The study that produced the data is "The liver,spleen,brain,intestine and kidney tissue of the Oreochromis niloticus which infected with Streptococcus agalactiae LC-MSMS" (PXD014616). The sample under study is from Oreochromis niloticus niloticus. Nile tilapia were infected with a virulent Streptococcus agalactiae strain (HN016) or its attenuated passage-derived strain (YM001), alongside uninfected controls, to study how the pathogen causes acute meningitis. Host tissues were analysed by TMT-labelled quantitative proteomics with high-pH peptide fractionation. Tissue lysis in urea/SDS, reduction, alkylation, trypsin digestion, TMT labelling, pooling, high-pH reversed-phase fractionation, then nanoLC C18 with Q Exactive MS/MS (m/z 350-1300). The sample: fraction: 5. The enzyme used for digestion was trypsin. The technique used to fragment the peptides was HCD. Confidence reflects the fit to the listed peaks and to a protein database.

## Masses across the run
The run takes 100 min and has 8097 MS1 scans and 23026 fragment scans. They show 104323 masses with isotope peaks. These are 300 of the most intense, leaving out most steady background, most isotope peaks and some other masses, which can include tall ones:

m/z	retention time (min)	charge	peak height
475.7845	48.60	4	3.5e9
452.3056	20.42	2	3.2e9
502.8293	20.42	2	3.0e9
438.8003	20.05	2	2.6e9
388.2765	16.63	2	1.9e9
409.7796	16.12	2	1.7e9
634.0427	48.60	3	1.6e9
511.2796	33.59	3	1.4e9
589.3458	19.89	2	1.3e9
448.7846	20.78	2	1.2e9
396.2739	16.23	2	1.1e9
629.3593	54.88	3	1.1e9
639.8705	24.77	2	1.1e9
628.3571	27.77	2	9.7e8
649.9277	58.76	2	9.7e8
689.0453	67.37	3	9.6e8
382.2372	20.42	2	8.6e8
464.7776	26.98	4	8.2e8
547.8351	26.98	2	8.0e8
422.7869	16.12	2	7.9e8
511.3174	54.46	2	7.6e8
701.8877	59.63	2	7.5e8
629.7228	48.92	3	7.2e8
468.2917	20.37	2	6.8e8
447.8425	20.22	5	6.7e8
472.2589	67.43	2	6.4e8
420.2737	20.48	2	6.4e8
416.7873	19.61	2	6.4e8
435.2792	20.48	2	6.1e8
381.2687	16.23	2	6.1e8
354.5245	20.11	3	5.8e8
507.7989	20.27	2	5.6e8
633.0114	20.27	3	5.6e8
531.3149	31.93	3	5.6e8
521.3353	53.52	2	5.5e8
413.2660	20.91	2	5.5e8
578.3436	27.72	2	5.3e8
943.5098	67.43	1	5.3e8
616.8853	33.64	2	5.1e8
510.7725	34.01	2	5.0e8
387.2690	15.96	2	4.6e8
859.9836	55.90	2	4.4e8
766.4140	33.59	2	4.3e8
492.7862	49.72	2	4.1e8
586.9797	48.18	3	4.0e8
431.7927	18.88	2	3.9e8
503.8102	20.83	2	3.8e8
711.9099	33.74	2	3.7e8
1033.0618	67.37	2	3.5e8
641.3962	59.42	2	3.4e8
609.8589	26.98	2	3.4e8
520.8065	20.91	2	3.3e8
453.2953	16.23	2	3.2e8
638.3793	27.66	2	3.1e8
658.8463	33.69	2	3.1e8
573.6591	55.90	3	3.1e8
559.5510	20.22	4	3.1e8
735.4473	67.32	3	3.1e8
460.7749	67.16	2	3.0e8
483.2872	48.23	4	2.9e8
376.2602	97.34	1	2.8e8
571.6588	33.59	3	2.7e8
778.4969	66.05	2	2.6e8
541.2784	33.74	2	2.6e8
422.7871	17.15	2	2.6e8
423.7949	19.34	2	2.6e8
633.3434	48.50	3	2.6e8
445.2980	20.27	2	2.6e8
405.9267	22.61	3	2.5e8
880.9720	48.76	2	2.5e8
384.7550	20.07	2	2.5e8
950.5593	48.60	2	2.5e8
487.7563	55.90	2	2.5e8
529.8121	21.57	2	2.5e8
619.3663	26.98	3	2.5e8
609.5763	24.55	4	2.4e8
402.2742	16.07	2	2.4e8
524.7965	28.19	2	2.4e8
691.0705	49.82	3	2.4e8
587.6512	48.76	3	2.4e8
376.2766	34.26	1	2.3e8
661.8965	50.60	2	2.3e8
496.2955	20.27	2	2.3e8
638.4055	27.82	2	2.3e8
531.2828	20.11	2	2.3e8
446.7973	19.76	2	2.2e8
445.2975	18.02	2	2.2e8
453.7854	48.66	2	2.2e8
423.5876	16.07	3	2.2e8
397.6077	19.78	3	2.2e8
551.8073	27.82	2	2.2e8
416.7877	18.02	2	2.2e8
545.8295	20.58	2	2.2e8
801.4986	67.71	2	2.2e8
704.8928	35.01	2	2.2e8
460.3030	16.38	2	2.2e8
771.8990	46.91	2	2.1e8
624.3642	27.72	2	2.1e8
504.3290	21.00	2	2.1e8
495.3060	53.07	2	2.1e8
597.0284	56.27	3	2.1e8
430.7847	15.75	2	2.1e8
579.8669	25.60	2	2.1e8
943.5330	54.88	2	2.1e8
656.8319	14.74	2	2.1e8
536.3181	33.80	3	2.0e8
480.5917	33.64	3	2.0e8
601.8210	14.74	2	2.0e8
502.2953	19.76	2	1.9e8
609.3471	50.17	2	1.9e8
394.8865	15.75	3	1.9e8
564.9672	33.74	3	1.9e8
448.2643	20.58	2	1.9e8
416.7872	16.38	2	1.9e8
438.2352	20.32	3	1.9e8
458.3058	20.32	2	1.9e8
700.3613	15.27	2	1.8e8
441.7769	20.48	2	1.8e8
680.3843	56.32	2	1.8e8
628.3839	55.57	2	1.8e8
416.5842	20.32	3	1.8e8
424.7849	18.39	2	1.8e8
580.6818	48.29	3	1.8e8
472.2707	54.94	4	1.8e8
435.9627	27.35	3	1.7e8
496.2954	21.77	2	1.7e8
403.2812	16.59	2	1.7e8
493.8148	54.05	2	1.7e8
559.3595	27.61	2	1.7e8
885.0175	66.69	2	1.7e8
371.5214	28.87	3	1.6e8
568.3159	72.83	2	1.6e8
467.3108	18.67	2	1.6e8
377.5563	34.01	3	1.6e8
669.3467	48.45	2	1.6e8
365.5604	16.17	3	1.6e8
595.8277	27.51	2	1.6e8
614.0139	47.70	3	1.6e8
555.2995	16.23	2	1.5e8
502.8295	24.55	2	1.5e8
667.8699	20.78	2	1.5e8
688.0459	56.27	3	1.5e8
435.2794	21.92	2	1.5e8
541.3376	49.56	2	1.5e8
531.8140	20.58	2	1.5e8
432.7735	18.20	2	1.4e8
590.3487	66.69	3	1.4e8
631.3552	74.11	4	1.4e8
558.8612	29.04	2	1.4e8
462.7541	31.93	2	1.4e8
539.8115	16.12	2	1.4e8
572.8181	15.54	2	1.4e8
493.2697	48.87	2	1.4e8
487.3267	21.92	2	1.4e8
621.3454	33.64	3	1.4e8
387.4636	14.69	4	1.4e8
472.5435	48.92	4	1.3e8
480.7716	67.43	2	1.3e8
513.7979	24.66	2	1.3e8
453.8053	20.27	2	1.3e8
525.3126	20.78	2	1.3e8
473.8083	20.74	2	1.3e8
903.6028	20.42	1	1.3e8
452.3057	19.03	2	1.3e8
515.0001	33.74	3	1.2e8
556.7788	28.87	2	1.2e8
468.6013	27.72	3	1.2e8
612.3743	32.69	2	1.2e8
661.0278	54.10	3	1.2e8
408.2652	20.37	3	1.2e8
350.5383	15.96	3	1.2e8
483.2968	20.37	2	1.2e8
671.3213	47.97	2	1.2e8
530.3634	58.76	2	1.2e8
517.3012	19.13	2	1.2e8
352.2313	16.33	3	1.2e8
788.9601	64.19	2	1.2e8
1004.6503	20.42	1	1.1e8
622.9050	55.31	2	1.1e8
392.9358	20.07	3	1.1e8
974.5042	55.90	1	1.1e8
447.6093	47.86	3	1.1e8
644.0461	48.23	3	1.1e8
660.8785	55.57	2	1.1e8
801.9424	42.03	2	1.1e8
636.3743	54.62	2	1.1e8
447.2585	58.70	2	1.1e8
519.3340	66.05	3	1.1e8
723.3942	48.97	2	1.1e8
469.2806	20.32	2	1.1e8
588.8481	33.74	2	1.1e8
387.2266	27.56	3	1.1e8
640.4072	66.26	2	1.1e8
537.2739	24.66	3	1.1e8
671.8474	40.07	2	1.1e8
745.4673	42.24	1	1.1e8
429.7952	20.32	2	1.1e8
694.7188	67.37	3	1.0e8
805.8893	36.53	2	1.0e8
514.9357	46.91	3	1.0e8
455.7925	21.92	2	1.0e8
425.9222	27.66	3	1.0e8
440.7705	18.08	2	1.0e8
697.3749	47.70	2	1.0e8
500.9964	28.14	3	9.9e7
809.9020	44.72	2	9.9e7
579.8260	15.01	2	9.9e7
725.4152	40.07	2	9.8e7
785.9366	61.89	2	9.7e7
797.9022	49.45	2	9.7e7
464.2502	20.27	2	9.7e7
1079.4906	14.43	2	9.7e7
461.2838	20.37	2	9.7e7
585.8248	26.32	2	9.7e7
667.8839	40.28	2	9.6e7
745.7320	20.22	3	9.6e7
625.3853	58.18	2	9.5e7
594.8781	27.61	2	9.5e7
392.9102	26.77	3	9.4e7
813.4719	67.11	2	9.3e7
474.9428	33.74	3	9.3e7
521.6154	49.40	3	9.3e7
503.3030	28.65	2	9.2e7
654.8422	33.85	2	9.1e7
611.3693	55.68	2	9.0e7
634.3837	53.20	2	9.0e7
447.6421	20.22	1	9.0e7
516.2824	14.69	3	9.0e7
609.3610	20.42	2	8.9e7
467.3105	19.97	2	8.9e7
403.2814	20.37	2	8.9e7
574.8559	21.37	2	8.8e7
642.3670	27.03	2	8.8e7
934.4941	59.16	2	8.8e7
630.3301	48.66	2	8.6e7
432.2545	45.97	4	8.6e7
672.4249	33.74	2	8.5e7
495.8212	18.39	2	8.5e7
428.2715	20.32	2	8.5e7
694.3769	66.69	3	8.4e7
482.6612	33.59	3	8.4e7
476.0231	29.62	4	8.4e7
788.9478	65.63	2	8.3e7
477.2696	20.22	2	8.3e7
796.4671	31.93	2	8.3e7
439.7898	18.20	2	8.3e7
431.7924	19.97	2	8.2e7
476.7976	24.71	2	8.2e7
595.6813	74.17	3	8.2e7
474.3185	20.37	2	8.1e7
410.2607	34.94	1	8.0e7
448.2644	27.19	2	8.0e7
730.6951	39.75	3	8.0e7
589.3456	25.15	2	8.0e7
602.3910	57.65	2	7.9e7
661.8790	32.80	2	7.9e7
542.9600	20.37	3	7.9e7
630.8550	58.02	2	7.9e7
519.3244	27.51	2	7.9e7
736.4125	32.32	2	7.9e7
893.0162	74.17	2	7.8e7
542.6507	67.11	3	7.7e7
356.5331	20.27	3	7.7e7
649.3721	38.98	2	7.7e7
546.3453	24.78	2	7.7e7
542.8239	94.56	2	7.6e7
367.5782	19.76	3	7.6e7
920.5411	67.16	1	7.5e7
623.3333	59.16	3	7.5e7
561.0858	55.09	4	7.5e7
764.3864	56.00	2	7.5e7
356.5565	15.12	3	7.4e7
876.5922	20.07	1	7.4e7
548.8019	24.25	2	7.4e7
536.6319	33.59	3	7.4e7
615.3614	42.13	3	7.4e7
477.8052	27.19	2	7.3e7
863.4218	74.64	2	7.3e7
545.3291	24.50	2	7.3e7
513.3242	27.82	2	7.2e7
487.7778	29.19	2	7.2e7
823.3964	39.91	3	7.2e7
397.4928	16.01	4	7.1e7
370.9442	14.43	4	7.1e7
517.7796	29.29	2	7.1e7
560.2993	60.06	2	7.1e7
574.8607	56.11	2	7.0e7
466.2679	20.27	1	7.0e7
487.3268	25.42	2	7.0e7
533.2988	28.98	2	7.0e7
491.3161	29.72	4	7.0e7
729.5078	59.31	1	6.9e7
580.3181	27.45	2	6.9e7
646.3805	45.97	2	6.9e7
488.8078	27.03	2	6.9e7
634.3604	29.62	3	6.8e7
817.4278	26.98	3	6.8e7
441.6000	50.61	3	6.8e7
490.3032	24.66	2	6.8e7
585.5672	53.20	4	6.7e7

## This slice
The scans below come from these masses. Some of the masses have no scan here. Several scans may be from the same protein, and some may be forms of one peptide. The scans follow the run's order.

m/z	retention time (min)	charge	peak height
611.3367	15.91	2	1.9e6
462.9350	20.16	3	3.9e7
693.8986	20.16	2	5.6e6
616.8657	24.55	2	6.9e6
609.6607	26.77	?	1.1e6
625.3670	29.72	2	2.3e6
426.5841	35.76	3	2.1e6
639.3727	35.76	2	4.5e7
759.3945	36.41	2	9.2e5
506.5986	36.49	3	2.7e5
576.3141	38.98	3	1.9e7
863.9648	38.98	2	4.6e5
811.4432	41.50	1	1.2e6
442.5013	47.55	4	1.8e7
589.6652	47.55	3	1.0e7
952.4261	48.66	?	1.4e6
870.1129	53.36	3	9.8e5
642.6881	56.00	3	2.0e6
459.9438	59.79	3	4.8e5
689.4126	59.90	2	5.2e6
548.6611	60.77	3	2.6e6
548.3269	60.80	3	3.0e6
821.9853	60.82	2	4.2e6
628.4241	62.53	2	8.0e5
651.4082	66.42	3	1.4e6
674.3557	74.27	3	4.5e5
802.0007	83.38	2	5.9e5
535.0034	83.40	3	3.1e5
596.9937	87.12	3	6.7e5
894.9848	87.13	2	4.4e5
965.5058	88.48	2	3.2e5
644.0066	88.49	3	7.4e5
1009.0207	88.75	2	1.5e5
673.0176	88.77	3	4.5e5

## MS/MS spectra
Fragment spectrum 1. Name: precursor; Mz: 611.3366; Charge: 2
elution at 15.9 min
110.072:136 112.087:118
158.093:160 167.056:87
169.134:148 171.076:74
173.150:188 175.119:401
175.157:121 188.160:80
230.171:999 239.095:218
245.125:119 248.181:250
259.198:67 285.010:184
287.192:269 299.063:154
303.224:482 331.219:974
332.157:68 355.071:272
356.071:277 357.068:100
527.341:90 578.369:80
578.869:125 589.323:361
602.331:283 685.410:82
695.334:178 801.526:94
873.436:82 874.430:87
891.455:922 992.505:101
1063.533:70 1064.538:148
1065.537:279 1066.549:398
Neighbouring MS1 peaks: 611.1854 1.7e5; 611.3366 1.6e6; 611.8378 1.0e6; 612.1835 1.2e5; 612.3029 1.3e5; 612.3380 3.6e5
Annotation:
* 112.087 = imm. R-NH3
* 158.093 = y1-NH3
* 175.119 = y1
* 230.171 = cleaved tag
* 245.125 = y2-NH3
* 303.224 = a1
* 331.219 = b1
* 332.157 = y3-NH3
* 527.341 = b3
* 602.331 = precursor-H2O++
* 685.410 = b5
* 695.334 = y7
* 874.430 = y9-NH3
* 891.455 = y9
Possible identities:
* [+229.1629]-TPVGTSTSSR, 90%
From: LIM domain and actin binding 1a (lima1a, I3KIB5)

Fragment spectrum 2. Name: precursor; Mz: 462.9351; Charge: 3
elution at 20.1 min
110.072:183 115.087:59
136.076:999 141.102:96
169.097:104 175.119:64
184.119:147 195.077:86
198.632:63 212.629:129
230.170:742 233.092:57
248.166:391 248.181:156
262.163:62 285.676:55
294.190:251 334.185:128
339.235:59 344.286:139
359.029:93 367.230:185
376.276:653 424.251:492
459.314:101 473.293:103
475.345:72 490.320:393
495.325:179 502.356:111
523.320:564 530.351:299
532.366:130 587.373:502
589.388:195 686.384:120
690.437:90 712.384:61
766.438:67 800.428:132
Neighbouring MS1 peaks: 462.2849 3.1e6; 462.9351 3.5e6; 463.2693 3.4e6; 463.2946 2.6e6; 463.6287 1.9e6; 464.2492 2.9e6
Annotation:
* 110.072 = imm. H
* 136.076 = imm. Y
* 184.119 = b1++
* 212.629 = b2++
* 230.170 = cleaved tag
* 262.163 = b3++
* 285.676 = y3-NH3++
* 294.190 = y3++
* 339.235 = a1
* 367.230 = b1
* 376.276 = y1
* 424.251 = b2
* 473.293 = y2-NH3
* 490.320 = y2
* 495.325 = a3
* 523.320 = b3
* 587.373 = y3
* 686.384 = b4
* 800.428 = b5
Possible identities:
* [+229.1629]-HGVYNPNK[+229.1629], 99%
From: Malate dehydrogenase (MDH2, I3KY60)

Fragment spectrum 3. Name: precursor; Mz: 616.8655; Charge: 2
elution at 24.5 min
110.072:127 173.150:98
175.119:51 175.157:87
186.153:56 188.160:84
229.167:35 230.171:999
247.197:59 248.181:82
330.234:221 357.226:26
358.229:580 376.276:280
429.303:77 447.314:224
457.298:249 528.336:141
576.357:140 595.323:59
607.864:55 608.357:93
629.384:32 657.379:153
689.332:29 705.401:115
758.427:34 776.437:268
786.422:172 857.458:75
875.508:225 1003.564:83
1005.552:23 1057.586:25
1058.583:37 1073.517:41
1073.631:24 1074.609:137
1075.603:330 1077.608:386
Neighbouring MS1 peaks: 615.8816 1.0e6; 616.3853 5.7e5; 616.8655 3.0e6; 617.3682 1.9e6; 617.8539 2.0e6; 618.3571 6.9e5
Annotation:
* 230.171 = cleaved tag
* 330.234 = a1
* 358.229 = b1
* 376.276 = y1
* 429.303 = a2
* 447.314 = y2
* 457.298 = b2
* 528.336 = b3
* 576.357 = y3
* 607.864 = precursor-H2O++
* 608.357 = precursor-NH3++
* 629.384 = a4
* 657.379 = b4
* 705.401 = y4
* 758.427 = y5-H2O
* 776.437 = y5
* 786.422 = b5
* 857.458 = b6
* 875.508 = y6
Possible identities:
* [+229.1629]-QVAEEAK[+229.1629], 99%
From: Radixin (LOC100691947, I3KFC7)

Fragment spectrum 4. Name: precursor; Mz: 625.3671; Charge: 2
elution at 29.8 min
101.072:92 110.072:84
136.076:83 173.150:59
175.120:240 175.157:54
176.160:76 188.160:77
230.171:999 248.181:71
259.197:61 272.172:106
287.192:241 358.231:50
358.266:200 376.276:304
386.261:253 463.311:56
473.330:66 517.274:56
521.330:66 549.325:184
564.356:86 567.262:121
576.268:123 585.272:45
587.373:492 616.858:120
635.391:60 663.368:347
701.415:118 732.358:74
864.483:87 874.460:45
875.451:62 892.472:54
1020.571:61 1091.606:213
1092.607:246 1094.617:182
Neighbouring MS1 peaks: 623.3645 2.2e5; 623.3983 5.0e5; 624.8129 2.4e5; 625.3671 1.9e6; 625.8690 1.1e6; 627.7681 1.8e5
Compared with scan 2, this peptide measures about 137.06 Da lighter. The peaks in common include that scan's y1 and y3. Moved by the same mass: scan 2's b2 to 287.192 (b1 here), b3 to 386.261 (b2 here), b4 to 549.325 (b3 here), b5 to 663.368 (b4 here).
Annotation:
* 136.076 = imm. Y
* 230.171 = cleaved tag
* 259.197 = a1
* 287.192 = b1
* 358.266 = a2
* 376.276 = y1
* 386.261 = b2
* 521.330 = a3
* 549.325 = b3
* 587.373 = y3
* 616.858 = precursor-NH3++
* 663.368 = b4
* 701.415 = y4
* 864.483 = y5
* 874.460 = b6
Possible identities:
* [+229.1629]-GVYNPNK[+229.1629], 90%
From: Malate dehydrogenase (MDH2, I3KY60)

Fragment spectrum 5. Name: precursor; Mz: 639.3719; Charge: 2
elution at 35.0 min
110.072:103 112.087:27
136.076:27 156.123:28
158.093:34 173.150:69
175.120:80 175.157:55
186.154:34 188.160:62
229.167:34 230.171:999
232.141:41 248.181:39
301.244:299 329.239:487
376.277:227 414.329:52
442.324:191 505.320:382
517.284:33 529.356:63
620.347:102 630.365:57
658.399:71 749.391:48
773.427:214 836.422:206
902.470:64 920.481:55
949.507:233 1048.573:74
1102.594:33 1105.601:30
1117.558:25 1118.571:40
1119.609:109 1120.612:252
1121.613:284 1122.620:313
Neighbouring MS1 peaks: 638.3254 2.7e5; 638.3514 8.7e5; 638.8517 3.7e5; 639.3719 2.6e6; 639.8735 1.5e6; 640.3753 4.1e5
Annotation:
* 230.171 = cleaved tag
* 301.244 = a1
* 329.239 = b1
* 376.277 = y1
* 414.329 = a2
* 442.324 = b2
* 505.320 = y2
* 529.356 = b3
* 620.347 = y3
* 630.365 = precursor-H2O++
* 658.399 = b4
* 749.391 = y4
* 773.427 = b5
* 836.422 = y5
* 902.470 = b6
* 949.507 = y6
Possible identities:
* [+229.1629]-VISEDEK[+229.1629], 99%
From: 60S ribosomal protein L13 (RPL13, I3JF29)

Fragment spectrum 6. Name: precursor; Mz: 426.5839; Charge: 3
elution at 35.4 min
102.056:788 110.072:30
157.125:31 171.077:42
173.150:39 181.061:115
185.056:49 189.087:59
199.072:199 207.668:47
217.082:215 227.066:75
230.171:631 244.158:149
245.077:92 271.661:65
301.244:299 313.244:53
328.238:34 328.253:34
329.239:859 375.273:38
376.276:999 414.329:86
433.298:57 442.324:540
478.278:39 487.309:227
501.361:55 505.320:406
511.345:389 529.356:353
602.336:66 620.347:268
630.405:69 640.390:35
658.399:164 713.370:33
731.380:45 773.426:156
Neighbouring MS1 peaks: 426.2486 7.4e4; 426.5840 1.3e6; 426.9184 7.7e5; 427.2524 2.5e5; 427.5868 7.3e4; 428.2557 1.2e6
The same neutral mass as scan 5, at another charge and at about the same time. The peaks in common include that scan's b1, b2, b3, b4, b5, y1, y2 and y3.
Annotation:
* 102.056 = imm. E
* 189.087 = SE-CO internal
* 199.072 = SE-H2O internal
* 217.082 = SE internal
* 227.066 = ED-H2O internal
* 230.171 = cleaved tag
* 244.158 = y2-H2O++
* 245.077 = ED internal
* 301.244 = a1
* 329.239 = b1
* 376.276 = y1
* 414.329 = a2
* 442.324 = b2
* 487.309 = y2-H2O
* 501.361 = a3
* 505.320 = y2
* 511.345 = b3-H2O
* 529.356 = b3
* 602.336 = y3-H2O
* 620.347 = y3
* 630.405 = a4
* 640.390 = b4-H2O
* 658.399 = b4
* 731.380 = y4-H2O
* 773.426 = b5
Possible identities:
* [+229.1629]-VISEDEK[+229.1629], 99%
From: 60S ribosomal protein L13 (RPL13, I3JF29)

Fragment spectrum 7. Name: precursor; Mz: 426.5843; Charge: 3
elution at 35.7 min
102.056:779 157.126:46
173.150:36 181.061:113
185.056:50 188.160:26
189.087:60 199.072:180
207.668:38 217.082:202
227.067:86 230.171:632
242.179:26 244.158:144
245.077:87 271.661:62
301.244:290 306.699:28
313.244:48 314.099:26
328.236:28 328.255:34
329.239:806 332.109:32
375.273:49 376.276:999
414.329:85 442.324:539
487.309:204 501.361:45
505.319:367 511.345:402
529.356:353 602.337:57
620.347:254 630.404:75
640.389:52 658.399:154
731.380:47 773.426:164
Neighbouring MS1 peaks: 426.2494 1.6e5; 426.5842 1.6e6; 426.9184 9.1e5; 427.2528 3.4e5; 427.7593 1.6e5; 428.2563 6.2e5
The same precursor as scan 6 and at about the same time. Shared peaks include that scan's b1, b2, b3, b4, b5, y1, y2 and y3.
Annotation:
* 102.056 = imm. E
* 189.087 = SE-CO internal
* 199.072 = SE-H2O internal
* 217.082 = SE internal
* 227.067 = ED-H2O internal
* 230.171 = cleaved tag
* 244.158 = y2-H2O++
* 245.077 = ED internal
* 301.244 = a1
* 314.099 = SED-H2O internal
* 329.239 = b1
* 332.109 = SED internal
* 376.276 = y1
* 414.329 = a2
* 442.324 = b2
* 487.309 = y2-H2O
* 501.361 = a3
* 505.319 = y2
* 511.345 = b3-H2O
* 529.356 = b3
* 602.337 = y3-H2O
* 620.347 = y3
* 630.404 = a4
* 640.389 = b4-H2O
* 658.399 = b4
* 731.380 = y4-H2O
* 773.426 = b5
Possible identities:
* [+229.1629]-VISEDEK[+229.1629], 99%
From: 60S ribosomal protein L13 (RPL13, I3JF29)

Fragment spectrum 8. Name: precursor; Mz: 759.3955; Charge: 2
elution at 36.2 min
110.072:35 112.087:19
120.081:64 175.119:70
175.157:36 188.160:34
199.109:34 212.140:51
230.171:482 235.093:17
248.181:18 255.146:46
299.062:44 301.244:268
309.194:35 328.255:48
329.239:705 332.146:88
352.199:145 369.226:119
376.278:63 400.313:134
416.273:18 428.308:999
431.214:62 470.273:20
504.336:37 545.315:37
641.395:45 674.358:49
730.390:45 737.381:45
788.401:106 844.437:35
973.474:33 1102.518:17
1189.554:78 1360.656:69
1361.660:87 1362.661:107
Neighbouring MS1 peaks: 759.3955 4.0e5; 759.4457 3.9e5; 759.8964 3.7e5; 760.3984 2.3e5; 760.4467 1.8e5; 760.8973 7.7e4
Annotation:
* 112.087 = imm. R-NH3
* 175.119 = y1
* 199.109 = TP internal
* 230.171 = cleaved tag
* 255.146 = y2-NH3
* 301.244 = a1
* 329.239 = b1
* 352.199 = y3-NH3
* 369.226 = y3
* 416.273 = b2
* 470.273 = y4
* 545.315 = b3
* 674.358 = b4
* 730.390 = y6
* 788.401 = b5
* 844.437 = y7
* 973.474 = y8
* 1102.518 = y9
* 1189.554 = y10
Possible identities:
* [+229.1629]-VSEENPYTPPR, 99%
From: Multiple EGF like domains 8 (MEGF8, A0A669EPQ2)

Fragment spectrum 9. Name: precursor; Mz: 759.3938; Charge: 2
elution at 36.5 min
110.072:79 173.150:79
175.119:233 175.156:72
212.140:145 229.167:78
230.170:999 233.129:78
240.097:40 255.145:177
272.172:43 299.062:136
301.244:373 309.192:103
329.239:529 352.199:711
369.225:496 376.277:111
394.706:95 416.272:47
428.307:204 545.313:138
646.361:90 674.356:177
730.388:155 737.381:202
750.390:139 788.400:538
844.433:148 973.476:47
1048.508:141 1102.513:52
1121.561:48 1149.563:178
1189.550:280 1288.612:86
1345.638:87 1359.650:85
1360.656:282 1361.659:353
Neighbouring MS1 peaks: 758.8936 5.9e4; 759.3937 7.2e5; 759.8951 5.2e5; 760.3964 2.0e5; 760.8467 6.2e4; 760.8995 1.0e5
Same precursor as scan 8 and at about the same time. Shared peaks include that scan's b5, y1, y3, y6, y7, y8, y9 and y10.
Annotation:
* 175.119 = y1
* 230.170 = cleaved tag
* 255.145 = y2-NH3
* 272.172 = y2
* 301.244 = a1
* 329.239 = b1
* 352.199 = y3-NH3
* 369.225 = y3
* 416.272 = b2
* 545.313 = b3
* 646.361 = a4
* 674.356 = b4
* 730.388 = y6
* 750.390 = precursor-H2O++
* 788.400 = b5
* 844.433 = y7
* 973.476 = y8
* 1048.508 = b7
* 1102.513 = y9
* 1149.563 = b8
* 1189.550 = y10
Possible identities:
* [+229.1629]-VSEENPYTPPR, 99%
From: Multiple EGF like domains 8 (MEGF8, A0A669EPQ2)

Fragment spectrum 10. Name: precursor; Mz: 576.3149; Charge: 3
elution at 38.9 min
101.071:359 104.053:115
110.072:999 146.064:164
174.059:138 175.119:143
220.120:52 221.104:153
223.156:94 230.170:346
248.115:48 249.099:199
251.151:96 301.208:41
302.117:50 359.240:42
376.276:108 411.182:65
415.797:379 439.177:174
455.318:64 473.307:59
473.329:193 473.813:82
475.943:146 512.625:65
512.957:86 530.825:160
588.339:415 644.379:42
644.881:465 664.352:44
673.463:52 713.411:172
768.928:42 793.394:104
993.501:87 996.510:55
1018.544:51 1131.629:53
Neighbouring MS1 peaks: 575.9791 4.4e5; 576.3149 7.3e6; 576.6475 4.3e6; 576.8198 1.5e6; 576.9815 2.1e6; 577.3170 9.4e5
Annotation:
* 101.071 = imm. Q
* 104.053 = imm. M
* 110.072 = imm. H
* 146.064 = a1
* 174.059 = b1
* 223.156 = HL-CO internal
* 230.170 = cleaved tag
* 251.151 = HL internal
* 302.117 = b2
* 376.276 = y1
* 411.182 = a3
* 415.797 = y3++
* 439.177 = b3
* 455.318 = y2-H2O
* 473.307 = y4++
* 473.329 = y2
* 475.943 = y8+++
* 530.825 = y5++
* 588.339 = y6++
* 644.881 = y7++
* 713.411 = y8++
* 768.928 = y9-NH3++
Possible identities:
* [+42.0106]-MQHLDDDK[+229.1629]PK[+229.1629], 99%
From: Solute carrier family 2 member 3b (slc2a3b, A0A669EWQ6)

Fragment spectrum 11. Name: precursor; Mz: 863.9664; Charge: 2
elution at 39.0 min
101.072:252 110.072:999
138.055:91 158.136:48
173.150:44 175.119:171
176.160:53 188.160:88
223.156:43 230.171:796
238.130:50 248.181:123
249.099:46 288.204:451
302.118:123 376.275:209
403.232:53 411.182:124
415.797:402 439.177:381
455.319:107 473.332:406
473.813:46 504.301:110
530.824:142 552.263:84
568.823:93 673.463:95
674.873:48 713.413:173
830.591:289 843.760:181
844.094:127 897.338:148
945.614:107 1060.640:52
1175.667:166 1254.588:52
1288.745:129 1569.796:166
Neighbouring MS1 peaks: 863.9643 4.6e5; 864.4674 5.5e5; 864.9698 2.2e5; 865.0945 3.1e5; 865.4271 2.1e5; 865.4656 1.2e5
The same neutral mass as scan 10, in a different charge state and at about the same time. Shared peaks include that scan's b2, b3, y1, y2, y5++ and y8++.
Annotation:
* 101.072 = imm. Q
* 110.072 = imm. H
* 230.171 = cleaved tag
* 302.118 = b2
* 376.275 = y1
* 411.182 = a3
* 439.177 = b3
* 455.319 = y2-H2O
* 473.332 = y2
* 530.824 = y5++
* 552.263 = b4
* 713.413 = y8++
* 830.591 = y3
* 897.338 = b7
* 945.614 = y4
* 1060.640 = y5
* 1175.667 = y6
* 1254.588 = b8
* 1288.745 = y7
Possible identities:
* [+42.0106]-MQHLDDDK[+229.1629]PK[+229.1629], 99%
From: Solute carrier family 2 member 3b (slc2a3b, A0A669EWQ6)

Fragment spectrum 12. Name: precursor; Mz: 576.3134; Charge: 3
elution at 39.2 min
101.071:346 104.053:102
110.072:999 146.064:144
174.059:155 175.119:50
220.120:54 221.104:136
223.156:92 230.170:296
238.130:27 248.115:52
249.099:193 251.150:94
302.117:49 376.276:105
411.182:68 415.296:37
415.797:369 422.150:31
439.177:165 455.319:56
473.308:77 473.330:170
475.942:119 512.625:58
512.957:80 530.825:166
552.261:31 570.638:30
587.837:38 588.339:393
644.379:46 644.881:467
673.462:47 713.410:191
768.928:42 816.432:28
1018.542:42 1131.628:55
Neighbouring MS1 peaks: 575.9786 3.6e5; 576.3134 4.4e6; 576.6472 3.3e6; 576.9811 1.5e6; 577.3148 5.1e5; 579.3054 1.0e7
The same neutral mass as scan 11, at another charge and at about the same time. The peaks in common include scan 11's b2, b3, b4, y1, y2, y5++ and y8++.
Annotation:
* 101.071 = imm. Q
* 104.053 = imm. M
* 110.072 = imm. H
* 146.064 = a1
* 174.059 = b1
* 223.156 = HL-CO internal
* 230.170 = cleaved tag
* 251.150 = HL internal
* 302.117 = b2
* 376.276 = y1
* 411.182 = a3
* 415.797 = y3++
* 422.150 = b3-NH3
* 439.177 = b3
* 455.319 = y2-H2O
* 473.308 = y4++
* 473.330 = y2
* 475.942 = y8+++
* 530.825 = y5++
* 552.261 = b4
* 570.638 = precursor-NH3+++
* 588.339 = y6++
* 644.881 = y7++
* 713.410 = y8++
* 768.928 = y9-NH3++
Possible identities:
* [+42.0106]-MQHLDDDK[+229.1629]PK[+229.1629], 99%
From: Solute carrier family 2 member 3b (slc2a3b, A0A669EWQ6)

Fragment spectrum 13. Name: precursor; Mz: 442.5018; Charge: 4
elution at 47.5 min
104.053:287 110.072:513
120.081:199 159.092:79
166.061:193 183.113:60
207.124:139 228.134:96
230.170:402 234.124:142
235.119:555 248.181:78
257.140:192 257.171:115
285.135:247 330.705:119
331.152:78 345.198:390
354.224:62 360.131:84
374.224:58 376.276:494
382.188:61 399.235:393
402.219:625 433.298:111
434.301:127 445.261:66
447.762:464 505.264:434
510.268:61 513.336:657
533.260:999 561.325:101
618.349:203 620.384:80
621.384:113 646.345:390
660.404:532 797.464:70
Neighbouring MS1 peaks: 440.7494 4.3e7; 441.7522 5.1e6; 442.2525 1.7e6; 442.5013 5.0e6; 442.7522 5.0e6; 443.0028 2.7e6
Annotation:
* 104.053 = imm. M
* 110.072 = imm. H
* 120.081 = imm. F
* 207.124 = PH-CO internal
* 228.134 = LN internal
* 230.170 = cleaved tag
* 235.119 = PH internal
* 257.140 = HF-CO internal
* 257.171 = y2++
* 285.135 = HF internal
* 330.705 = y3++
* 345.198 = b1
* 374.224 = a2
* 376.276 = y1
* 382.188 = PHF internal
* 399.235 = y4++
* 402.219 = b2
* 447.762 = y5++
* 505.264 = a3
* 513.336 = y2
* 533.260 = b3
* 561.325 = y7++
* 618.349 = a4
* 646.345 = b4
* 660.404 = y3
* 797.464 = y4
Possible identities:
* [+229.1629]-N[+0.9840]GMILNPHFHK[+229.1629], 99%
From: 60S ribosomal protein L13 (RPL13, I3JF29)

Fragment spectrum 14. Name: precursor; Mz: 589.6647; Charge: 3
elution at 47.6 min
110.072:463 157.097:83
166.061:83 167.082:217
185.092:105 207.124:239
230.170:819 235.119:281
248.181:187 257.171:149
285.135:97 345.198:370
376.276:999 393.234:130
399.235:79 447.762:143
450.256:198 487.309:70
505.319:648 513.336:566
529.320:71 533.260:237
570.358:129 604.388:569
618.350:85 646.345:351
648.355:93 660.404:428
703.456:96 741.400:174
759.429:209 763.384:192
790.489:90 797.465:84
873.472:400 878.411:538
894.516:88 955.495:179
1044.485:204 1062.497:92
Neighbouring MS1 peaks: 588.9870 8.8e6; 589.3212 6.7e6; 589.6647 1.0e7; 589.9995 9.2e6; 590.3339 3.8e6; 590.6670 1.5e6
The same neutral mass as scan 13, in a different charge state and at about the same time. The peaks in common include scan 13's b4, y1, y2, y2++, y3, y4, y4++ and y5++.
Annotation:
* 110.072 = imm. H
* 207.124 = PH-CO internal
* 230.170 = cleaved tag
* 235.119 = PH internal
* 257.171 = y2++
* 285.135 = HF internal
* 345.198 = b1
* 376.276 = y1
* 399.235 = y4++
* 447.762 = y5++
* 513.336 = y2
* 533.260 = b3
* 618.350 = a4
* 646.345 = b4
* 660.404 = y3
* 759.429 = b5
* 797.465 = y4
* 873.472 = b6
* 894.516 = y5
Possible identities:
* [+229.1629]-N[+0.9840]GMILNPHFHK[+229.1629], 99%
From: 60S ribosomal protein L13 (RPL13, I3JF29)

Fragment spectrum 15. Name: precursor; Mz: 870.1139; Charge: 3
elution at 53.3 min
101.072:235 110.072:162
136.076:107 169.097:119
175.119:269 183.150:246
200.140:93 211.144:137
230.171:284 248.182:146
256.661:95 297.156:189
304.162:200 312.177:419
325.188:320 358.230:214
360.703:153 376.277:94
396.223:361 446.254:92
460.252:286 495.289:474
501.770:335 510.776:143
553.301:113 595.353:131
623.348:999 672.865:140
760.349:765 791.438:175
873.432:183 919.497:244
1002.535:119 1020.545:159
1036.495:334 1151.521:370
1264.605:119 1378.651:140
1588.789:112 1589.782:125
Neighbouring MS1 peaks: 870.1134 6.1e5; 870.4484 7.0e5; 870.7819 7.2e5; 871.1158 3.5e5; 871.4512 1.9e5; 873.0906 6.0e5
Annotation:
* 101.072 = imm. Q
* 110.072 = imm. H
* 136.076 = imm. Y
* 169.097 = PA internal
* 175.119 = y1
* 183.150 = PL-CO internal
* 211.144 = PL internal
* 230.171 = cleaved tag
* 297.156 = QPA internal
* 304.162 = y2
* 312.177 = b3++
* 325.188 = PLN internal
* 358.230 = b1
* 360.703 = b4++
* 396.223 = b5++
* 460.252 = b6++
* 495.289 = b2
* 501.770 = b7-H2O++
* 510.776 = b7++
* 553.301 = PLNID internal
* 595.353 = a3
* 623.348 = b3
* 672.865 = b10++
* 760.349 = y6
* 791.438 = b5
* 873.432 = y7
* 919.497 = b6
* 1002.535 = b7-H2O
* 1020.545 = b7
* 1036.495 = y8
* 1151.521 = y9
* 1264.605 = y10
* 1378.651 = y11
* 1588.789 = y13
* 1589.782 = y13 iso1
Possible identities:
* [+229.1629]-QHQPAQTPLNIDYIPTEEER, 99%
From: OCIA domain-containing protein 1 (ociad1, I3KNH0)

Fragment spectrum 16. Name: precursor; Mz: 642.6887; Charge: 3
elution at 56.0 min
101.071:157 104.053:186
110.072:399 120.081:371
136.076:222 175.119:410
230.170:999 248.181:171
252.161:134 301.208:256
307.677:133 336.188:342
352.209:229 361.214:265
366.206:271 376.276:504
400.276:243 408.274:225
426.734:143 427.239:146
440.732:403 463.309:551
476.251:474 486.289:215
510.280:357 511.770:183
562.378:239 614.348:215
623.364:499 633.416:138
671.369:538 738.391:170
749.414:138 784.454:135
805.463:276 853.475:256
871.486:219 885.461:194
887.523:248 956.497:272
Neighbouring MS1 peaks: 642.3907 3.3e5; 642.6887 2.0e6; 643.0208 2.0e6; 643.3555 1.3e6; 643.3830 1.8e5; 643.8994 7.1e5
Annotation:
* 101.071 = imm. Q
* 110.072 = imm. H
* 120.081 = imm. F
* 175.119 = y1
* 230.170 = cleaved tag
* 301.208 = b1
* 486.289 = b3
* 510.280 = y4
* 614.348 = b4
* 623.364 = y5
* 671.369 = b5
* 738.391 = y6
* 784.454 = b6
* 853.475 = b7-H2O
* 871.486 = b7
* 885.461 = y7
* 956.497 = y8
Possible identities:
* [+229.1629]-AGQQGLSVAFDLPTHR, 99%
From: Methylmalonyl-CoA mutase, mitochondrial (MMUT, I3IXF3)

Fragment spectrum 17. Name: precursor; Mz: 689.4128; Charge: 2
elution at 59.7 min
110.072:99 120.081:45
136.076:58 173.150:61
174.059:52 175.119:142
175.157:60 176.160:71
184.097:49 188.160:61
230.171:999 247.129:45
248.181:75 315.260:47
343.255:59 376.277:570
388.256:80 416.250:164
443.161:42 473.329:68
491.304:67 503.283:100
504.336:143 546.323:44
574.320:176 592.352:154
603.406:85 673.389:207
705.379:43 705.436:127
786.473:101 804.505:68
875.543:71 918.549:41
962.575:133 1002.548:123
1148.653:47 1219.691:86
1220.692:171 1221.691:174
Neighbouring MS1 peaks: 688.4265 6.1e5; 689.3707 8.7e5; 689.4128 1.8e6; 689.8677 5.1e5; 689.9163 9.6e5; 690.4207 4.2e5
Annotation:
* 230.171 = cleaved tag
* 376.277 = y1
* 388.256 = a1
* 416.250 = b1
* 491.304 = y2
* 503.283 = b2
* 546.323 = a3
* 574.320 = b3
* 592.352 = y3
* 673.389 = b4
* 705.436 = y4
* 786.473 = b5
* 804.505 = y5
* 875.543 = y6
* 962.575 = y7
* 1002.548 = b7
Possible identities:
* [+229.1629]-WSAVITDK[+229.1629], 99%
From: Acid ceramidase (ASAH1, I3JV80)

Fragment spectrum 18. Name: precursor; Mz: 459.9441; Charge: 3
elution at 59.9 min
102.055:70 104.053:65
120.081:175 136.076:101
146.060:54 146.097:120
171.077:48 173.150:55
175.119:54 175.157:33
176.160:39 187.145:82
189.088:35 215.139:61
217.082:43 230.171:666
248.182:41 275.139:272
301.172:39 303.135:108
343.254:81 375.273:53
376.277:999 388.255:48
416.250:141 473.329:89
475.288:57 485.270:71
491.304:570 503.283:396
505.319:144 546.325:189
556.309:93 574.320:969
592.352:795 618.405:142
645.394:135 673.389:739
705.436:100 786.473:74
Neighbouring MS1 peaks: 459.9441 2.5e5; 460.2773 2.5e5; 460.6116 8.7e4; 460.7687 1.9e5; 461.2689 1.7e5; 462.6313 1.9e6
The same neutral mass as scan 17, at another charge and at about the same time. Shared peaks include scan 17's b2, b3, b4, b5, y1, y2, y3 and y4.
Annotation:
* 187.145 = IT-CO internal
* 189.088 = TD-CO internal
* 215.139 = IT internal
* 217.082 = TD internal
* 230.171 = cleaved tag
* 376.277 = y1
* 388.255 = a1
* 416.250 = b1
* 475.288 = a2
* 485.270 = b2-H2O
* 491.304 = y2
* 503.283 = b2
* 546.325 = a3
* 556.309 = b3-H2O
* 574.320 = b3
* 592.352 = y3
* 645.394 = a4
* 673.389 = b4
* 705.436 = y4
* 786.473 = b5
Possible identities:
* [+229.1629]-WSAVITDK[+229.1629], 99%
From: Acid ceramidase (ASAH1, I3JV80)

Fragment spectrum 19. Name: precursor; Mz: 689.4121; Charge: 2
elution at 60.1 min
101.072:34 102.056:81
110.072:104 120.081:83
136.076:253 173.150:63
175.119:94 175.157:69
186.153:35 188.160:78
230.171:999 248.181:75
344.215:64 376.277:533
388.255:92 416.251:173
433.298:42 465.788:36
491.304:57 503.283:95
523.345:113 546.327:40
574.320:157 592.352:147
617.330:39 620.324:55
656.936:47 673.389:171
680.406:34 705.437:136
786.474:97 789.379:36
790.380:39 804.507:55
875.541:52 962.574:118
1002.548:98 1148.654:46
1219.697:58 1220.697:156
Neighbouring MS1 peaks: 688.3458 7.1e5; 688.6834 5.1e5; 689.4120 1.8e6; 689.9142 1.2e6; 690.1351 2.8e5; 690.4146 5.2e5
The same neutral mass as scan 18, in a different charge state and at about the same time. Shared peaks include scan 18's b2, b3, b4, b5, y1, y2, y3 and y4.
Annotation:
* 230.171 = cleaved tag
* 344.215 = y4-H2O++
* 376.277 = y1
* 388.255 = a1
* 416.251 = b1
* 491.304 = y2
* 503.283 = b2
* 546.327 = a3
* 574.320 = b3
* 592.352 = y3
* 673.389 = b4
* 680.406 = precursor-H2O++
* 705.437 = y4
* 786.474 = b5
* 804.507 = y5
* 875.541 = y6
* 962.574 = y7
* 1002.548 = b7
Possible identities:
* [+229.1629]-WSAVITDK[+229.1629], 99%
From: Acid ceramidase (ASAH1, I3JV80)

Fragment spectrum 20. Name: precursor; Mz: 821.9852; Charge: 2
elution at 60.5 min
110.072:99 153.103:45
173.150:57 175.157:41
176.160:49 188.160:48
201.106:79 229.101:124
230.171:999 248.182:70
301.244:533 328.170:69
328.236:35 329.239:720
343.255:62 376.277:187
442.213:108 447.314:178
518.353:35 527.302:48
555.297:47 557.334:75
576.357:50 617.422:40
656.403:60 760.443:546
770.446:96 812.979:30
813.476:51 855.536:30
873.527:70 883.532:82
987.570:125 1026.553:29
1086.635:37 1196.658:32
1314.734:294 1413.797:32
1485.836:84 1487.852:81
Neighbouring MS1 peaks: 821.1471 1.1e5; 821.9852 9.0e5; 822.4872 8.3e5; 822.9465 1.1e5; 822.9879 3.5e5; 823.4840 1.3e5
Annotation:
* 201.106 = PM-CO internal
* 229.101 = PM internal
* 230.171 = cleaved tag
* 301.244 = a1
* 328.170 = PMV internal
* 329.239 = b1
* 376.277 = y1
* 442.213 = PMVN internal
* 447.314 = y2
* 555.297 = PMVNL internal
* 557.334 = b3
* 576.357 = y3
* 656.403 = b4
* 760.443 = y5
* 770.446 = b5
* 812.979 = precursor-H2O++
* 813.476 = precursor-NH3++
* 855.536 = a6
* 873.527 = y6
* 883.532 = b6
* 987.570 = y7
* 1086.635 = y8
* 1196.658 = b9
* 1314.734 = y10
Possible identities:
* [+229.1629]-VPMVNLPSEAK[+229.1629], 99%
From: Solute carrier family 2 member 3b (slc2a3b, A0A669EWQ6)

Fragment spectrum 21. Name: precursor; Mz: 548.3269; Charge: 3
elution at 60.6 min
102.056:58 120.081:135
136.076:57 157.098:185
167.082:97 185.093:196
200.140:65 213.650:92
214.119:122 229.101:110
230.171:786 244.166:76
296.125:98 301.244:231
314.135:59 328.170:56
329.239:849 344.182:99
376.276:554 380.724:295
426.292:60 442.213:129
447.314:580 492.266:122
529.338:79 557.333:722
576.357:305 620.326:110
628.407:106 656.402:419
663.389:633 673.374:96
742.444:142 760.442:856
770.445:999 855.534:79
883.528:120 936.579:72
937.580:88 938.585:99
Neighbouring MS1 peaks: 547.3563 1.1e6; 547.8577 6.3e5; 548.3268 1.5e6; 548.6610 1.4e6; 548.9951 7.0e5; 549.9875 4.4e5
Same neutral mass as scan 20, at another charge and at about the same time. Shared peaks include scan 20's b3, b4, b5, b6, y1, y2, y3 and y5.
Annotation:
* 102.056 = imm. E
* 157.098 = PS-CO internal
* 167.082 = PS-H2O internal
* 185.093 = PS internal
* 214.119 = VN internal
* 229.101 = PM internal
* 230.171 = cleaved tag
* 296.125 = PSE-H2O internal
* 301.244 = a1
* 314.135 = PSE internal
* 328.170 = PMV internal
* 329.239 = b1
* 376.276 = y1
* 380.724 = y5++
* 426.292 = b2
* 442.213 = PMVN internal
* 447.314 = y2
* 529.338 = a3
* 557.333 = b3
* 576.357 = y3
* 628.407 = a4
* 656.402 = b4
* 663.389 = y4
* 760.442 = y5
* 770.445 = b5
* 855.534 = a6
* 883.528 = b6
Possible identities:
* [+229.1629]-VPMVNLPSEAK[+229.1629], 99%
From: Solute carrier family 2 member 3b (slc2a3b, A0A669EWQ6)

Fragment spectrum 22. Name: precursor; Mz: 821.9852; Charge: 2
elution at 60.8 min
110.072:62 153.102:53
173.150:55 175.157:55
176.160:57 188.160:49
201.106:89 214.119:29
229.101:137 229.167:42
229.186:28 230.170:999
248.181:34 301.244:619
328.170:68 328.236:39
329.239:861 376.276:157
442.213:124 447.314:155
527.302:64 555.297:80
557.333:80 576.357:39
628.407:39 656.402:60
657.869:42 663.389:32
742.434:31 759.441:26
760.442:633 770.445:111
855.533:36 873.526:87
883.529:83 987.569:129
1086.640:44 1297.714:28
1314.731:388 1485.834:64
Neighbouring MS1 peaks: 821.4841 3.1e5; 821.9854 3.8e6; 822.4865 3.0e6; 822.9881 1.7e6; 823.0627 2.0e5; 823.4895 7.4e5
The same precursor as scan 20 and at about the same time. The peaks in common include scan 20's y1, y2, y3, y5, y6, y7, y8 and y10.
Annotation:
* 201.106 = PM-CO internal
* 214.119 = VN internal
* 229.101 = PM internal
* 230.170 = cleaved tag
* 301.244 = a1
* 328.170 = PMV internal
* 329.239 = b1
* 376.276 = y1
* 442.213 = PMVN internal
* 447.314 = y2
* 555.297 = PMVNL internal
* 557.333 = b3
* 576.357 = y3
* 628.407 = a4
* 656.402 = b4
* 657.869 = y10++
* 663.389 = y4
* 742.434 = y5-H2O
* 760.442 = y5
* 770.445 = b5
* 855.533 = a6
* 873.526 = y6
* 883.529 = b6
* 987.569 = y7
* 1086.640 = y8
* 1297.714 = y10-NH3
* 1314.731 = y10
Possible identities:
* [+229.1629]-VPMVNLPSEAK[+229.1629], 99%
From: Solute carrier family 2 member 3b (slc2a3b, A0A669EWQ6)

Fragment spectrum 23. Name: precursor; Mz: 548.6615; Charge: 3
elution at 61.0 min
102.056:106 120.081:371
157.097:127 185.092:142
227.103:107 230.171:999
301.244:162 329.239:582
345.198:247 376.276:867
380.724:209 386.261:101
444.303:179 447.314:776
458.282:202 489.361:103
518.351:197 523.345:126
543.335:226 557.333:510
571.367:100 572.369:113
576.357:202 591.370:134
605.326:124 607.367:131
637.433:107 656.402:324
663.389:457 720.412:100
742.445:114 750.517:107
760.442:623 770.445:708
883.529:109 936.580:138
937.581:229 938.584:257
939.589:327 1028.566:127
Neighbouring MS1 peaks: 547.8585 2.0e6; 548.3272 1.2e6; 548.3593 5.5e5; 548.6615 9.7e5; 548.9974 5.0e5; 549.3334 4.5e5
Annotation:
* 102.056 = imm. E
* 157.097 = PS-CO internal
* 185.092 = PS internal
* 230.171 = cleaved tag
* 301.244 = a1
* 329.239 = b1
* 376.276 = y1
* 380.724 = y5++
* 447.314 = y2
* 557.333 = b3
* 576.357 = y3
* 656.402 = b4
* 663.389 = y4
* 760.442 = y5
* 770.445 = b5
* 883.529 = b6
Possible identities:
* [+229.1629]-VPMVNLPSEAK[+229.1629] via the M+1 peak, 99%
From: Solute carrier family 2 member 3b (slc2a3b, A0A669EWQ6)

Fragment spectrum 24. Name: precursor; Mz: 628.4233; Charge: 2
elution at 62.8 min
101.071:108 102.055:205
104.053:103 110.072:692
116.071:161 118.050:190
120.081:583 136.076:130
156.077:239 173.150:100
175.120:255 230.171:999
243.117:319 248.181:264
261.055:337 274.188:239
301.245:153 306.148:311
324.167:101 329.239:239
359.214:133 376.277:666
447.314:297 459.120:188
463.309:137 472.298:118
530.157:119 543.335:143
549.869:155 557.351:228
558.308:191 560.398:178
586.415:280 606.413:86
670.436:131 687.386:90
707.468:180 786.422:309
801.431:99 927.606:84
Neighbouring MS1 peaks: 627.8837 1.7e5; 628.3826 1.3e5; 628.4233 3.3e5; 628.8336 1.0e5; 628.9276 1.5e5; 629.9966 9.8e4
Annotation:
* 102.055 = imm. E
* 230.171 = cleaved tag
* 301.245 = a1
* 329.239 = b1
* 376.277 = y1
* 557.351 = b3
* 586.415 = y3
* 670.436 = b4
* 927.606 = y6
Possible identities:
* [+229.1629]-VVELPLK[+229.1629], 45%
From: Nardilysin b (N-arginine dibasic convertase) (NRDC, I3JAF6), if the peptide is right

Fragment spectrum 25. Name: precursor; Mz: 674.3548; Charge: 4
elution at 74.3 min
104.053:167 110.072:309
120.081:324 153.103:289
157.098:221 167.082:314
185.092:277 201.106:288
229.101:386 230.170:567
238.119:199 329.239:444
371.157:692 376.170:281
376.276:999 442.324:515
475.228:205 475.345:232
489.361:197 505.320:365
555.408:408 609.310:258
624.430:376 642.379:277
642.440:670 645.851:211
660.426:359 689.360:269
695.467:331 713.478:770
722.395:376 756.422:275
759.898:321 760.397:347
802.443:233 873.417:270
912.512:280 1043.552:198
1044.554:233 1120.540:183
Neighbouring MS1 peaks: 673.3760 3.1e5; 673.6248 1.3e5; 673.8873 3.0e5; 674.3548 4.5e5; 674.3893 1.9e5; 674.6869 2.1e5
Annotation: -
Possible identities: no reliable match

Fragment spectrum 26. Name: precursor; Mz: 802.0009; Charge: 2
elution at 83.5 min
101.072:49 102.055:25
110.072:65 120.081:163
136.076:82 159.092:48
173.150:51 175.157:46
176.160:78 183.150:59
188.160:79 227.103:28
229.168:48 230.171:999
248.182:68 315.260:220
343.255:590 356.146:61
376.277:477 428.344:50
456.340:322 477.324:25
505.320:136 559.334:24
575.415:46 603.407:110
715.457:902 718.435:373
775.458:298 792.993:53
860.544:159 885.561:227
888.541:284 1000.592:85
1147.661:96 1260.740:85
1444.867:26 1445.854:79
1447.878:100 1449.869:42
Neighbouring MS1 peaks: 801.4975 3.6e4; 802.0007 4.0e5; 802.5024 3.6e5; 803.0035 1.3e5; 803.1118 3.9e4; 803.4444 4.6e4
Annotation:
* 102.055 = imm. E
* 120.081 = imm. F
* 230.171 = cleaved tag
* 315.260 = a1
* 343.255 = b1
* 376.277 = y1
* 428.344 = a2
* 456.340 = b2
* 505.320 = y2
* 575.415 = a3
* 603.407 = b3
* 715.457 = y4
* 718.435 = b4
* 775.458 = b5
* 792.993 = precursor-H2O++
* 860.544 = a6
* 885.561 = y6
* 888.541 = b6
* 1000.592 = y7
* 1147.661 = y8
* 1260.740 = y9
Possible identities:
* [+229.1629]-LLFDGIPLEK[+229.1629], 99%
From: Methylmalonyl-CoA mutase, mitochondrial (MMUT, I3IXF3)

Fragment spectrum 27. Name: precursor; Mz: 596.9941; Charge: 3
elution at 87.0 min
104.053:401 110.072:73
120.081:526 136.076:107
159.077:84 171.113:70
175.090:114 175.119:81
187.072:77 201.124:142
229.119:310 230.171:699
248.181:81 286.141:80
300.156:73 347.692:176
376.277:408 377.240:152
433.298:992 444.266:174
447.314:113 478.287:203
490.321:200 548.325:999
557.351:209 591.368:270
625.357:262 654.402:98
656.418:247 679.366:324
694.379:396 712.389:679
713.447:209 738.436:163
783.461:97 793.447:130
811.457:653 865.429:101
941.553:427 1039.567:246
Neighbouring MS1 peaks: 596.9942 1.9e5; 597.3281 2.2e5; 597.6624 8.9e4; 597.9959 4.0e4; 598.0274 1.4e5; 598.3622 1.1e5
Annotation:
* 104.053 = imm. M
* 120.081 = imm. F
* 159.077 = DA-CO internal
* 187.072 = DA internal
* 201.124 = LD-CO internal
* 229.119 = LD internal
* 230.171 = cleaved tag
* 300.156 = LDA internal
* 376.277 = y1
* 377.240 = b1
* 433.298 = y2
* 478.287 = b2
* 548.325 = y3
* 625.357 = b3
* 679.366 = y4
* 694.379 = b4-H2O
* 712.389 = b4
* 783.461 = a5
* 793.447 = b5-H2O
* 811.457 = b5
* 865.429 = y6
* 1039.567 = b7
Possible identities:
* [+229.1629]-FTFSVLDAMN[+0.9840]GK[+229.1629], 99%
From: Malate dehydrogenase (MDH2, I3KY60)

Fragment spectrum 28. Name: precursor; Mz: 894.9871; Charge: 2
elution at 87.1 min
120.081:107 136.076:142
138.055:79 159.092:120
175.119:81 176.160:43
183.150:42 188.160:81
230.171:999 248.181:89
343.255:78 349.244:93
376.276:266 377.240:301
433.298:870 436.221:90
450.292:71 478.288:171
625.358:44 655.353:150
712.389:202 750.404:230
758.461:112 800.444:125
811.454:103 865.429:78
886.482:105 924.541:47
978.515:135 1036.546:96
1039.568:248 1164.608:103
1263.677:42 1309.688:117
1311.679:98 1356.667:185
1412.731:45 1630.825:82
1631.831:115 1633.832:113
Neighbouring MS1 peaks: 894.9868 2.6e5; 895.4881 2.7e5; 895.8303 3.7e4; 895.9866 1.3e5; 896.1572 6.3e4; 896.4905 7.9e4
Same neutral mass as scan 27, in a different charge state and at about the same time. Shared peaks include that scan's b2, b3, b4, b5, b7, y1, y2 and y6.
Annotation:
* 120.081 = imm. F
* 230.171 = cleaved tag
* 349.244 = a1
* 376.276 = y1
* 377.240 = b1
* 433.298 = y2
* 450.292 = a2
* 478.288 = b2
* 625.358 = b3
* 712.389 = b4
* 750.404 = y5
* 811.454 = b5
* 865.429 = y6
* 886.482 = precursor-NH3++
* 924.541 = b6
* 978.515 = y7
* 1039.568 = b7
* 1164.608 = y9
* 1311.679 = y10
* 1356.667 = b10
* 1412.731 = y11
Possible identities:
* [+229.1629]-FTFSVLDAMN[+0.9840]GK[+229.1629], 99%
From: Malate dehydrogenase (MDH2, I3KY60)

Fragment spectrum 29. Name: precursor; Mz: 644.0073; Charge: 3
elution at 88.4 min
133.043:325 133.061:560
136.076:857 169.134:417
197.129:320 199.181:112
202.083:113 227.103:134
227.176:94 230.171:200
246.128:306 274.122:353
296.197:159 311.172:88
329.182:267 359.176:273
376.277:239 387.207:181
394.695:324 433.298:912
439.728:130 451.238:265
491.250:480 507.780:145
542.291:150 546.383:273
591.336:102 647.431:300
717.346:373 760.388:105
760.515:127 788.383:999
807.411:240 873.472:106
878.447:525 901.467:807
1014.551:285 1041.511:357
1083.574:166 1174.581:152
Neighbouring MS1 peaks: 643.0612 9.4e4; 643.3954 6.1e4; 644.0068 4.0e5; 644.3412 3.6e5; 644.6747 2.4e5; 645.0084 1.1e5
Annotation:
* 133.043 = imm. C(cam)
* 133.061 = y1
* 230.171 = cleaved tag
* 311.172 = y3-H2O
* 329.182 = y3
* 387.207 = LIC[+57.0215] internal
* 491.250 = b2
* 717.346 = b4
* 760.388 = a5
* 788.383 = b5
* 873.472 = a6
* 901.467 = b6
* 1014.551 = b7
* 1174.581 = b8
Possible identities:
* [+229.1629]-TC[+57.0215]PEALIC[+57.0215]IISNPVN, 99%
From: Malate dehydrogenase (MDH2, I3KY60)

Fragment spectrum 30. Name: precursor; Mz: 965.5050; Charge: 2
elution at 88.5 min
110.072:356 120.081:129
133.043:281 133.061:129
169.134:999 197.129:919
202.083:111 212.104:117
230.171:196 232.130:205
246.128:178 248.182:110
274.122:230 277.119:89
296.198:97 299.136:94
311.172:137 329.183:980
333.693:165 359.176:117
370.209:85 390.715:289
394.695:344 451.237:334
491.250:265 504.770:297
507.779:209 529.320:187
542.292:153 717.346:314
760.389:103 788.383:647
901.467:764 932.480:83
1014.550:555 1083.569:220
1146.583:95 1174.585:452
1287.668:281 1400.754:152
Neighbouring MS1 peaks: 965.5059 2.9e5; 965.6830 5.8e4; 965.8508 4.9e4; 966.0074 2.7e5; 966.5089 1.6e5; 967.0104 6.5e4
The same neutral mass as scan 29, in a different charge state and at about the same time. Shared peaks include that scan's b2, b4, b5, b6, b7, b8, y1 and y3.
Annotation:
* 133.043 = imm. C(cam)
* 133.061 = y1
* 169.134 = PV-CO internal
* 197.129 = PV internal
* 202.083 = SN internal
* 212.104 = NP internal
* 230.171 = cleaved tag
* 232.130 = y2
* 246.128 = IC[+57.0215]-CO internal
* 274.122 = IC[+57.0215] internal
* 299.136 = SNP internal
* 311.172 = y3-H2O
* 329.183 = y3
* 491.250 = b2
* 717.346 = b4
* 760.389 = a5
* 788.383 = b5
* 901.467 = b6
* 1014.550 = b7
* 1146.583 = a8
* 1174.585 = b8
* 1287.668 = b9
* 1400.754 = b10
Possible identities:
* [+229.1629]-TC[+57.0215]PEALIC[+57.0215]IISNPVN, 99%
From: Malate dehydrogenase (MDH2, I3KY60)

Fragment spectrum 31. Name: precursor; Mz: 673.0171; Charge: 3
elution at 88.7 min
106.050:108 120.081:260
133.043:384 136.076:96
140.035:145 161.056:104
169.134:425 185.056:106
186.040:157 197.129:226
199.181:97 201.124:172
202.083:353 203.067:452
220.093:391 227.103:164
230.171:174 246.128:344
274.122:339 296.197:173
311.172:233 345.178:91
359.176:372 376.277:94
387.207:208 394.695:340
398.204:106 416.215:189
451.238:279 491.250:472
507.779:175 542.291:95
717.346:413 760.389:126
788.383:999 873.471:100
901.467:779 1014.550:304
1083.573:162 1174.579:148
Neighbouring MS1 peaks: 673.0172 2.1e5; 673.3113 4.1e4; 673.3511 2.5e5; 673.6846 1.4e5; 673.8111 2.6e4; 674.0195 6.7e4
Relative to scan 29, the neutral mass is about 87.03 Da heavier. The peaks in common include that scan's b2, b4, b5, b6, b7 and b8. Moved by the same mass: scan 29's y1 to 220.093 (y2 here), y3 to 416.215 (y4 here).
Annotation:
* 106.050 = y1
* 133.043 = imm. C(cam)
* 169.134 = PV-CO internal
* 197.129 = PV internal
* 201.124 = IS internal
* 202.083 = y2-H2O
* 203.067 = y2-NH3
* 220.093 = y2
* 227.103 = PE internal
* 230.171 = cleaved tag
* 246.128 = IC[+57.0215]-CO internal
* 274.122 = IC[+57.0215] internal
* 311.172 = NPV internal
* 387.207 = LIC[+57.0215] internal
* 398.204 = y4-H2O
* 416.215 = y4
* 491.250 = b2
* 717.346 = b4
* 760.389 = a5
* 788.383 = b5
* 873.471 = a6
* 901.467 = b6
* 1014.550 = b7
* 1174.579 = b8
Possible identities:
* [+229.1629]-TC[+57.0215]PEALIC[+57.0215]IISNPVNS, 99%
From: Malate dehydrogenase (MDH2, I3KY60)

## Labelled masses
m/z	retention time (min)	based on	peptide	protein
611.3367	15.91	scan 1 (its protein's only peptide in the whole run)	[+229.1629]-TPVGTSTSSR	lima1a (rests on one peptide)
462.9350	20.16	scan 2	[+229.1629]-HGVYNPNK[+229.1629]	MDH2
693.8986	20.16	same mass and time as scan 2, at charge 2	[+229.1629]-HGVYNPNK[+229.1629]	MDH2
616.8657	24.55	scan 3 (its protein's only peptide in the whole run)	[+229.1629]-QVAEEAK[+229.1629]	Radixin (I3KFC7) (rests on one peptide)
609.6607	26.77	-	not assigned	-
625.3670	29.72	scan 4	[+229.1629]-GVYNPNK[+229.1629]	MDH2
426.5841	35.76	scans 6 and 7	[+229.1629]-VISEDEK[+229.1629]	RPL13
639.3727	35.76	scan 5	[+229.1629]-VISEDEK[+229.1629]	RPL13
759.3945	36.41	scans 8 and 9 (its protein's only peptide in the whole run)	[+229.1629]-VSEENPYTPPR	MEGF8 (rests on one peptide)
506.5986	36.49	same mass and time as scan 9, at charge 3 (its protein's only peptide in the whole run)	[+229.1629]-VSEENPYTPPR	MEGF8 (rests on one peptide)
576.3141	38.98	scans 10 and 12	[+42.0106]-MQHLDDDK[+229.1629]PK[+229.1629]	slc2a3b
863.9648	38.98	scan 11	[+42.0106]-MQHLDDDK[+229.1629]PK[+229.1629]	slc2a3b
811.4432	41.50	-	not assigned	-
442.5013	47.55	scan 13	[+229.1629]-N[+0.9840]GMILNPHFHK[+229.1629]	RPL13
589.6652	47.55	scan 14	[+229.1629]-N[+0.9840]GMILNPHFHK[+229.1629]	RPL13
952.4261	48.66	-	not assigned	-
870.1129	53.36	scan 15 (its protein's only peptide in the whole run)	[+229.1629]-QHQPAQTPLNIDYIPTEEER	ociad1 (rests on one peptide)
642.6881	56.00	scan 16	[+229.1629]-AGQQGLSVAFDLPTHR	MMUT
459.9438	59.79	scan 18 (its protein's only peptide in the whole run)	[+229.1629]-WSAVITDK[+229.1629]	ASAH1 (rests on one peptide)
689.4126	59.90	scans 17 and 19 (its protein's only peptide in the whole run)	[+229.1629]-WSAVITDK[+229.1629]	ASAH1 (rests on one peptide)
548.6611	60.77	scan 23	[+229.1629]-VPMVNLPSEAK[+229.1629] via the M+1 peak	slc2a3b
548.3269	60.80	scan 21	[+229.1629]-VPMVNLPSEAK[+229.1629]	slc2a3b
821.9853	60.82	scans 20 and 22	[+229.1629]-VPMVNLPSEAK[+229.1629]	slc2a3b
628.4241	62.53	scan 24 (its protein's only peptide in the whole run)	[+229.1629]-VVELPLK[+229.1629] (only a guess)	NRDC, if the peptide is right (rests on one peptide)
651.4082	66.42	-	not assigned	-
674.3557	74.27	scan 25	not assigned	-
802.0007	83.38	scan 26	[+229.1629]-LLFDGIPLEK[+229.1629]	MMUT
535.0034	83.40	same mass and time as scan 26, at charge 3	[+229.1629]-LLFDGIPLEK[+229.1629]	MMUT
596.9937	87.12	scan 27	[+229.1629]-FTFSVLDAMN[+0.9840]GK[+229.1629]	MDH2
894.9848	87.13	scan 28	[+229.1629]-FTFSVLDAMN[+0.9840]GK[+229.1629]	MDH2
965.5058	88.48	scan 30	[+229.1629]-TC[+57.0215]PEALIC[+57.0215]IISNPVN	MDH2
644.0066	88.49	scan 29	[+229.1629]-TC[+57.0215]PEALIC[+57.0215]IISNPVN	MDH2
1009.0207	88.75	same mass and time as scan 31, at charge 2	[+229.1629]-TC[+57.0215]PEALIC[+57.0215]IISNPVNS	MDH2
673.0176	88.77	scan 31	[+229.1629]-TC[+57.0215]PEALIC[+57.0215]IISNPVNS	MDH2

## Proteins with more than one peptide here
- Scans 2, 4, 27, 28, 29, 30 and 31: 5 peptides of Malate dehydrogenase (MDH2, I3KY60). These scans cover residues 130-145, 157-164 and 257-268 of its 331 residues.
- Scans 5, 6, 7, 13 and 14: 2 peptides of 60S ribosomal protein L13 (RPL13, I3JF29). These scans cover residues 6-16 and 168-174 of its 211 residues.
- Scans 10, 11, 12, 20, 21, 22 and 23: 2 peptides of Solute carrier family 2 member 3b (slc2a3b, A0A669EWQ6). These scans cover residues 1-10 and 504-514 of its 514 residues.
- Scans 16 and 26: 2 peptides of Methylmalonyl-CoA mutase, mitochondrial (MMUT, I3IXF3). These scans cover residues 168-183 and 211-220 of its 798 residues.